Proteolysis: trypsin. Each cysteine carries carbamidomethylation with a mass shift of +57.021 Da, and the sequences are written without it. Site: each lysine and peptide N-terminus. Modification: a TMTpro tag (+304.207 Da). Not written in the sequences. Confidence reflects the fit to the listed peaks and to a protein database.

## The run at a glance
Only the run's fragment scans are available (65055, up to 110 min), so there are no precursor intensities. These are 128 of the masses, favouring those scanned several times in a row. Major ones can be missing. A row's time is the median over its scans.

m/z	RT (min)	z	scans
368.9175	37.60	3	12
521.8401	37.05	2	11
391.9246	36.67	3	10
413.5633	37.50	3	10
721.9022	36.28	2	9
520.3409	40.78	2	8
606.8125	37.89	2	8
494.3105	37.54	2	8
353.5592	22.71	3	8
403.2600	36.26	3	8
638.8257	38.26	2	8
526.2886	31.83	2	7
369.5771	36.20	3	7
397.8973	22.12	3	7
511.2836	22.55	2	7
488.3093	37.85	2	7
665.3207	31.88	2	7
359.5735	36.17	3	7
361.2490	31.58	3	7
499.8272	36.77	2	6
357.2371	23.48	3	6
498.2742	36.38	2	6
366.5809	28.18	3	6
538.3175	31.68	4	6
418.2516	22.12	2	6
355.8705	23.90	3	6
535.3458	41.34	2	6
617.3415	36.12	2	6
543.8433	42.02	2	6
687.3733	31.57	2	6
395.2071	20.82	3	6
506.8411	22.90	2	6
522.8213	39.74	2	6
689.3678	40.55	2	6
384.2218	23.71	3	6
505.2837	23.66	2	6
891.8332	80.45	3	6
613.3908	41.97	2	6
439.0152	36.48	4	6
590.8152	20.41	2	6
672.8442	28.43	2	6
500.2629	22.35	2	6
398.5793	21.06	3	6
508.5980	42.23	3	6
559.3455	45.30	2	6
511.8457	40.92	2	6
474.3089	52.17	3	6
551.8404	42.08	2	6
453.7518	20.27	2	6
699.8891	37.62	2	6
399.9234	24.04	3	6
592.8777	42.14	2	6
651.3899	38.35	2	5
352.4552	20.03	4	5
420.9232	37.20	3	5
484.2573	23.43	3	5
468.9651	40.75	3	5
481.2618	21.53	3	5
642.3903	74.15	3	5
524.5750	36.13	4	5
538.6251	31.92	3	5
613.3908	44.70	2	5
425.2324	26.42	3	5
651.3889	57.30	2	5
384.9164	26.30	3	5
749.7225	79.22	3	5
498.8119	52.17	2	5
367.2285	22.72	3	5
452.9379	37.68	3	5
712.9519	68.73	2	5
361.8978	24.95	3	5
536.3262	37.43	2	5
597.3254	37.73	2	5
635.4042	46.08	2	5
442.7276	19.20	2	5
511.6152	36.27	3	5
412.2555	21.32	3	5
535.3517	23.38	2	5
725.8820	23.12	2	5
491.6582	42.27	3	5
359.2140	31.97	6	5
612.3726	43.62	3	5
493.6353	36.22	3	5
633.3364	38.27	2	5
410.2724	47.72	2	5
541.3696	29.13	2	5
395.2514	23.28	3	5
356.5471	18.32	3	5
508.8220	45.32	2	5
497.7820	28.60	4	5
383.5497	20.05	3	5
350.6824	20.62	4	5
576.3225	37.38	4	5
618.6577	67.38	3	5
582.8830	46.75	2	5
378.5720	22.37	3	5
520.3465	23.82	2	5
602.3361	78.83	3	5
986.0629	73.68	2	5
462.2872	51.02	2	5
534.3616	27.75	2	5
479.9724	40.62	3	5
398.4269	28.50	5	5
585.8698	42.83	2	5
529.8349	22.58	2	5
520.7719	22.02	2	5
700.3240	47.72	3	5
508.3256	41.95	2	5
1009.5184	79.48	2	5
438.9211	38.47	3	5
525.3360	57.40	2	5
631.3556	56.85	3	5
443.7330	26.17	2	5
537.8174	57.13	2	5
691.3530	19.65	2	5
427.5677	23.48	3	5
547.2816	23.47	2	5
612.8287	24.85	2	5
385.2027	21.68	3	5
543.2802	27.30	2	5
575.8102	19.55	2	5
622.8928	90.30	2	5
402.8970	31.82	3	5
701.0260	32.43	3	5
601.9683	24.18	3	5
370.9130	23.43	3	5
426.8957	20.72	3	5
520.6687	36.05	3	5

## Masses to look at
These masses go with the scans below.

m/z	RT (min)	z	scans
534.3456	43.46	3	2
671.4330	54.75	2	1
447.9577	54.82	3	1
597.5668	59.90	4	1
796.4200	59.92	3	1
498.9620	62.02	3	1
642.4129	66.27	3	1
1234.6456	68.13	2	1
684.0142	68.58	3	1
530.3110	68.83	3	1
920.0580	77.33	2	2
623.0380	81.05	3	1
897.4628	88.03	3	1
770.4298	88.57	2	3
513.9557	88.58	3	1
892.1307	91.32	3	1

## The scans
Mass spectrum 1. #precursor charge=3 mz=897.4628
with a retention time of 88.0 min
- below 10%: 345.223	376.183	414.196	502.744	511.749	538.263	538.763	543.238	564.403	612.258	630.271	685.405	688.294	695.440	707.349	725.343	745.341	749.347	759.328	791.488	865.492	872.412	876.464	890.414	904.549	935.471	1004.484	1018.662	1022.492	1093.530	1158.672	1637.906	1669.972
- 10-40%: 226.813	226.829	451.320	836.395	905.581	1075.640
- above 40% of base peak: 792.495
Proposed peptide: ASEDEVSAVFEM[+15.9949]PLAQALHLGR [good]
Explained peaks: y3 (345.223) | b4 (707.349) | b5 (836.395) | y8 (865.492) | b6 (935.471) | b7-H2O (1004.484) | b7 (1022.492) | y10 (1075.640) | b8 (1093.530) | y11-CH4SO (1158.672)

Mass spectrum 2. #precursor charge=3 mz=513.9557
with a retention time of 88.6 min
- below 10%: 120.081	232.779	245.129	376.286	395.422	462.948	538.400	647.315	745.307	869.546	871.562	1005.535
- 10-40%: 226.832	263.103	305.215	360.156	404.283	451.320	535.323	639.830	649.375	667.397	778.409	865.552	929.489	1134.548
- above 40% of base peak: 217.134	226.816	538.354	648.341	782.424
Proposed peptide: VMNLDRFDLL [firm]
Explained peaks: immonium F (120.081) | whole tag (305.215) | a1 (376.286) | b1 (404.283) | b2 (535.323) | b8-NH3 2+ (639.830) | b8 2+ (648.341) | y6 (778.409) | y8 (1005.535)

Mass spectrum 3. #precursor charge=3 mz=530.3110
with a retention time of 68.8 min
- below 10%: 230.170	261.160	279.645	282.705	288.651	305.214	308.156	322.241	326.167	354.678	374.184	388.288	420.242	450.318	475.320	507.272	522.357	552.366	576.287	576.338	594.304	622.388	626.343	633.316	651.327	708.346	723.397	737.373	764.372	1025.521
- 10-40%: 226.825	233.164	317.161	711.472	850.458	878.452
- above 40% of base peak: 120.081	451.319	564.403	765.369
Proposed peptide: DSSGGGLFLK [firm]
Explained peaks: immonium F (120.081) | int LF-CO (233.164) | int LF (261.160) | y2 2+ (282.705) | whole tag (305.214) | b1 (420.242) | y1 (451.319) | b2 (507.272) | y2 (564.403) | y9-H2O 2+ (576.338) | b3 (594.304) | b4-H2O (633.316) | b4 (651.327) | b5 (708.346) | y3 (711.472) | a6 (737.373) | b6 (765.369) | a7 (850.458) | b7 (878.452) | b8 (1025.521)

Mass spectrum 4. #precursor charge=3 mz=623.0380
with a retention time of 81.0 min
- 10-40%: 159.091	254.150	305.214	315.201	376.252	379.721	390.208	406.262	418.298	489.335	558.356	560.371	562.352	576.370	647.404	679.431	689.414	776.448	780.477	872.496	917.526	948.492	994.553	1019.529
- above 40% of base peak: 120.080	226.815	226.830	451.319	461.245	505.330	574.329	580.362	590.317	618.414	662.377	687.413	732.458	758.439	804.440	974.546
Proposed peptide: ALAES[+27.9949]IGITVEK [fair]
Explained peaks: whole tag (305.214) | b1 (376.252) | y1 (451.319) | b2 (489.335) | b3 (560.371) | y2-H2O (562.352) | y2 (580.362) | y3 (679.431) | b4 (689.414) | a5 (776.448) | y4 (780.477) | b5 (804.440) | b6 (917.526) | b7 (974.546)

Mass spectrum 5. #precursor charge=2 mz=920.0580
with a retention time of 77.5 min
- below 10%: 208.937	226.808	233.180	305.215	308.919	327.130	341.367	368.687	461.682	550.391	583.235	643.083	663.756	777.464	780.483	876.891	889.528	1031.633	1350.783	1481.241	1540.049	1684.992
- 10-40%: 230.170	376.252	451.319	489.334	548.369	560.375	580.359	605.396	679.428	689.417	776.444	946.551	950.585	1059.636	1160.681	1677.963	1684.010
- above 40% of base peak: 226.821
Proposed peptide: ALAESIGITVEK [firm]
Explained peaks: whole tag (305.215) | b1 (376.252) | y1 (451.319) | b2 (489.334) | b3 (560.375) | y2 (580.359) | y3 (679.428) | b4 (689.417) | b5 (776.444) | y4 (780.483) | b6 (889.528) | b7 (946.551) | y6 (950.585) | a8 (1031.633) | b8 (1059.636) | b9 (1160.681) | y10 (1350.783)

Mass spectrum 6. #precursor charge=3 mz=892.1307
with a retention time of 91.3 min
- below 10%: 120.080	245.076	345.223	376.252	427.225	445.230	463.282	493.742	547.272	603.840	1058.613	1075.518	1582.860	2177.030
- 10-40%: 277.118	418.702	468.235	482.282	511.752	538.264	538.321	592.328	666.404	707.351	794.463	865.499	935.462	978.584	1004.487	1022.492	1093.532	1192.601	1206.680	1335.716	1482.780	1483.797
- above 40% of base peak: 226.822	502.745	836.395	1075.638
Compared with scan 1, this peptide measures about 16.00 Da lighter. The peaks in common include that scan's b4, b5, b6, b7, b8, y3, y8 and y10.
Proposed peptide: ASEDEVSAVFEMPLAQALHLGR [firm]
Explained peaks: immonium F (120.080) | int ED (245.076) | int FE (277.118) | y3 (345.223) | b1 (376.252) | b2 (463.282) | y4 (482.282) | y10 2+ (538.321) | b3 (592.328) | y11 2+ (603.840) | y6 (666.404) | b4 (707.351) | y7 (794.463) | b5 (836.395) | y8 (865.499) | b6 (935.462) | y9 (978.584) | b7-H2O (1004.487) | b7 (1022.492) | y10-NH3 (1058.613) | b8-H2O (1075.518) | y10 (1075.638) | b8 (1093.532) | b9 (1192.601) | y11 (1206.680) | y12 (1335.716) | y13 (1482.780)

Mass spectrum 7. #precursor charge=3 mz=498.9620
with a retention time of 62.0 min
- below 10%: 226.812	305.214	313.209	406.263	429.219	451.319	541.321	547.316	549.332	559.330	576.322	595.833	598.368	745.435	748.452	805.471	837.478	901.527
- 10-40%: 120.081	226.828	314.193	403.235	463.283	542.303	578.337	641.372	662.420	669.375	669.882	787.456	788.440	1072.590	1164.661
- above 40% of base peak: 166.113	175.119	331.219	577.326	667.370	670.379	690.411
Proposed peptide: TGNIFVLDRR [firm]
Explained peaks: immonium F (120.081) | y2 2+ (166.113) | y1 (175.119) | whole tag (305.214) | y2-H2O (313.209) | y2-NH3 (314.193) | y2 (331.219) | y6 2+ (403.235) | b1 (406.263) | y3-NH3 (429.219) | b2 (463.283) | y4-H2O (541.321) | y4-NH3 (542.303) | a3 (549.332) | y4 (559.330) | b3 (577.326) | y5-NH3 (641.372) | b4 (690.411) | y6-H2O (787.456) | y6-NH3 (788.440) | y6 (805.471) | b5 (837.478) | y7-NH3 (901.527) | y9-NH3 (1072.590) | b8 (1164.661)

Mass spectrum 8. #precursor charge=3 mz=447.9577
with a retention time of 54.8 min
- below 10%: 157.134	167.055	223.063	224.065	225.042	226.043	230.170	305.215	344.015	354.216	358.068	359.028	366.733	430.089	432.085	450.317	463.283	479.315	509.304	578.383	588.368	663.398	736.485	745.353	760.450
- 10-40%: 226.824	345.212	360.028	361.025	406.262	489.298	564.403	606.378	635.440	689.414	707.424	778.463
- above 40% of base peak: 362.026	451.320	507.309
Proposed peptide: TTVTALK [firm]
Explained peaks: whole tag (305.215) | b1 (406.262) | y1 (451.320) | a2 (479.315) | b2-H2O (489.298) | b2 (507.309) | y2 (564.403) | a3 (578.383) | b3-H2O (588.368) | b3 (606.378) | y3 (635.440) | b4-H2O (689.414) | b4 (707.424) | y4 (736.485) | b5-H2O (760.450) | b5 (778.463)

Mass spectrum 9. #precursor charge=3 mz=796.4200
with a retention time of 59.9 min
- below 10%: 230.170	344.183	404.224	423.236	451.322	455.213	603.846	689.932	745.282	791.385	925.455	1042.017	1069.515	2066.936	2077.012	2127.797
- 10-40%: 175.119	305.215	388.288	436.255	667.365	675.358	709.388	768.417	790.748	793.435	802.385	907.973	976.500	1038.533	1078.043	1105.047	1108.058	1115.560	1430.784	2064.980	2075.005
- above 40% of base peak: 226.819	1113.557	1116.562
Proposed peptide: MHNDKDLSTWQTFR [firm]
Explained peaks: y1 (175.119) | whole tag (305.215) | b3 2+ (344.183) | y3 (423.236) | b1 (436.255) | b6 2+ (675.358) | prec-NH3 3+ (790.748) | y10 2+ (793.435) | b4 (802.385) | y12 2+ (907.973) | y7 (925.455) | y13 2+ (976.500) | y8 (1038.533)

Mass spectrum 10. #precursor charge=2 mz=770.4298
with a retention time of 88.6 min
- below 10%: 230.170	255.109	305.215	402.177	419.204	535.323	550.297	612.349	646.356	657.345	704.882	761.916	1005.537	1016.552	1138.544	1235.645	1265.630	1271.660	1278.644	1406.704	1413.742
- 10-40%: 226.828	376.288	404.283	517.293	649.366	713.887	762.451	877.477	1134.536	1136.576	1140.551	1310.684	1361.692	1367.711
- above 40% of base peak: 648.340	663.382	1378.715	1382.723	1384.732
The same neutral mass as scan 2, at another charge and at about the same time. Recurring here: scan 2's b1, b2, b8 2+ and y8.
Proposed peptide: VMNLDRFDLL [firm]
Explained peaks: whole tag (305.215) | a1 (376.288) | b1 (404.283) | int DRF (419.204) | b6 2+ (517.293) | b2 (535.323) | y5-NH3 (646.356) | b8 2+ (648.340) | b3 (649.366) | y5 (663.382) | b9 2+ (704.882) | prec-NH3 2+ (761.916) | b4 (762.451) | b5 (877.477) | y8 (1005.537) | b6-NH3 (1016.552) | y9 (1136.576) | b8-NH3 (1278.644)

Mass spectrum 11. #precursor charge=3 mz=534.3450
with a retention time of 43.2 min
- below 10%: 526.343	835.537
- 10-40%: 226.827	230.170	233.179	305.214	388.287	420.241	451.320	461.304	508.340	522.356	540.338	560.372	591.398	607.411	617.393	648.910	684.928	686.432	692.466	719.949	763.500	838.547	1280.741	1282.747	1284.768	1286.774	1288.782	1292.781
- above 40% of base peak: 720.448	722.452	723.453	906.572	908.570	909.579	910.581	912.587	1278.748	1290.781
Proposed peptide: DGKAVAK [tentative]; alternatively DKGGIAK [speculative]
Different peptides fit this precursor.
Explained peaks for the leading candidate: whole tag (305.214) | b1 (420.241) | y1 (451.320) | y2 (522.356) | b5 2+ (540.338) | y6 2+ (591.398) | y4 (692.466)

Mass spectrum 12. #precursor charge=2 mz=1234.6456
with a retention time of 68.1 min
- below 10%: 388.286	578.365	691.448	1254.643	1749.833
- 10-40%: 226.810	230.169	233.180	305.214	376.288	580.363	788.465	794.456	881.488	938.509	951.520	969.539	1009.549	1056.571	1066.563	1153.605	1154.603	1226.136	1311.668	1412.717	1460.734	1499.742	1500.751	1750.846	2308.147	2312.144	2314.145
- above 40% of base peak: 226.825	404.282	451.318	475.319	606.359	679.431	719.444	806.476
Proposed peptide: VAMLSYSTGTSGAGSDVEK [firm]
Explained peaks: whole tag (305.214) | a1 (376.288) | b1 (404.282) | y1 (451.318) | b2 (475.319) | a3 (578.365) | y2 (580.363) | b3 (606.359) | y3 (679.431) | a4 (691.448) | b4 (719.444) | b5-H2O (788.465) | y4 (794.456) | b5 (806.476) | y5 (881.488) | y6 (938.509) | b6-H2O (951.520) | b6 (969.539) | y7 (1009.549) | b7 (1056.571) | y8 (1066.563) | y9 (1153.605) | y9 isotope (1154.603) | prec-NH3 2+ (1226.136) | y10 (1254.643) | y11 (1311.668) | y12 (1412.717) | y13 (1499.742) | y13 isotope (1500.751) | y15 (1749.833)

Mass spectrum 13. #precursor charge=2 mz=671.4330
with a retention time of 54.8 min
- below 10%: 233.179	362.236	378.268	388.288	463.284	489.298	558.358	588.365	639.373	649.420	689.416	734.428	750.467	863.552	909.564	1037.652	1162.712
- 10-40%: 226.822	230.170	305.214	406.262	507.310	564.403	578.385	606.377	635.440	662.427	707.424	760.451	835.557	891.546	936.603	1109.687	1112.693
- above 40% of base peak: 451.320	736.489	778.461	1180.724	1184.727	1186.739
Same neutral mass as scan 8, at another charge and at about the same time. The peaks in common include scan 8's b2, b3, b4, b5, y1, y2, y3 and y4.
Proposed peptide: TTVTALK [firm]
Explained peaks: whole tag (305.214) | a1 (378.268) | b1 (406.262) | y1 (451.320) | b2-H2O (489.298) | b2 (507.310) | y2 (564.403) | a3 (578.385) | b3-H2O (588.365) | b3 (606.377) | y3 (635.440) | prec-H2O 2+ (662.427) | b4-H2O (689.416) | b4 (707.424) | y4 (736.489) | a5 (750.467) | b5-H2O (760.451) | b5 (778.461) | y5 (835.557) | a6 (863.552) | b6 (891.546) | y6 (936.603)

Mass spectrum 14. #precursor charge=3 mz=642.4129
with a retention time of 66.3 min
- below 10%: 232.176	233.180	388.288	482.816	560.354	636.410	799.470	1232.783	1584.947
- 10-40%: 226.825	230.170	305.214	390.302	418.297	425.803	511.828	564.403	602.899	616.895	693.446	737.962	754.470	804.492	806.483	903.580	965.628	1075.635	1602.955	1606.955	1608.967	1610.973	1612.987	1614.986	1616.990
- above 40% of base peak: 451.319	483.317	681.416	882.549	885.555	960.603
Proposed peptide: IKDGPIELK [firm]
Explained peaks: whole tag (305.214) | a1 (390.302) | b1 (418.297) | b2 2+ (425.803) | y1 (451.319) | b3 2+ (483.317) | b4 2+ (511.828) | b5 2+ (560.354) | y2 (564.403) | b6 2+ (616.895) | prec-H2O 3+ (636.410) | b7 2+ (681.416) | y3 (693.446) | b8 2+ (737.962) | y8 2+ (754.470) | y5 (903.580) | y6 (960.603) | b3 (965.628) | y7 (1075.635) | b6 (1232.783)

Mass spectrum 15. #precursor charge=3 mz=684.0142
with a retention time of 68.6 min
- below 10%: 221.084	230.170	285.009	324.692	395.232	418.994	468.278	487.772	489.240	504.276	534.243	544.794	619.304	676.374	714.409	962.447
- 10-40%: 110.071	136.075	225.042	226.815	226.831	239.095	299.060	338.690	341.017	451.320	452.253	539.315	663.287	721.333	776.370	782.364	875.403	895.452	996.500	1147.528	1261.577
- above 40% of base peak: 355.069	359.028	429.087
Proposed peptide: YAHLNANWLEMNNR [firm]
Explained peaks: immonium H (110.071) | immonium Y (136.075) | b3 2+ (338.690) | b4 2+ (395.232) | b5 2+ (452.253) | b1 (468.278) | b6 2+ (487.772) | y4 (534.243) | b2 (539.315) | b7 2+ (544.794) | y5 (663.287) | b3 (676.374) | y6 (776.370) | y7 (962.447) | y9 (1147.528) | y10 (1261.577)

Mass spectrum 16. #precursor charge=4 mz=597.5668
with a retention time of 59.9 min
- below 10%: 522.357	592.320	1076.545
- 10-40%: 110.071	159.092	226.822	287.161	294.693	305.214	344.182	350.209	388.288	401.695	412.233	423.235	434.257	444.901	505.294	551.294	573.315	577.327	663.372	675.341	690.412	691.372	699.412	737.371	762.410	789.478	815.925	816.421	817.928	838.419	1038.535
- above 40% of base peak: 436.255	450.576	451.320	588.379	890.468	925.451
The same neutral mass as scan 9, in a different charge state and at about the same time. Recurring here: scan 9's b1, b3 2+, y3, y7 and y8.
Proposed peptide: MHNDKDLSTWQTFR [firm]
Explained peaks: immonium H (110.071) | immonium W (159.092) | b2 2+ (287.161) | whole tag (305.214) | b3 2+ (344.182) | b4 2+ (401.695) | b5 3+ (412.233) | y3 (423.235) | b1 (436.255) | b6 3+ (450.576) | y4 (551.294) | b2 (573.315) | y5 (737.371) | y6 (838.419) | y7 (925.451) | y8 (1038.535)
Probably co-isolated: EAWAQWQHK [z=3] - y1 (451.320) | b2 (505.294) | y2 (588.379) | b3 (691.372) | b4 (762.410) | b5 (890.468) | b6 (1076.545)

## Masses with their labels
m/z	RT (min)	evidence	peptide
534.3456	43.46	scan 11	DGKAVAK (uncertain)
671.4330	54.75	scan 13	TTVTALK
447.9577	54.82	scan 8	TTVTALK
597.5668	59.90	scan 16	MHNDKDLSTWQTFR
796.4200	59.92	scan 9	MHNDKDLSTWQTFR
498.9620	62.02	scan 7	TGNIFVLDRR
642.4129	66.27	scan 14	IKDGPIELK
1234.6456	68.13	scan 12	VAMLSYSTGTSGAGSDVEK
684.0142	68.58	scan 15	YAHLNANWLEMNNR
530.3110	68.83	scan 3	DSSGGGLFLK
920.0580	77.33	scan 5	ALAESIGITVEK
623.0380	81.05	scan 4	ALAES[+27.9949]IGITVEK (uncertain)
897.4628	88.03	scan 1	ASEDEVSAVFEM[+15.9949]PLAQALHLGR
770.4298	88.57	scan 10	VMNLDRFDLL
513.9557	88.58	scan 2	VMNLDRFDLL
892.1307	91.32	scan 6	ASEDEVSAVFEMPLAQALHLGR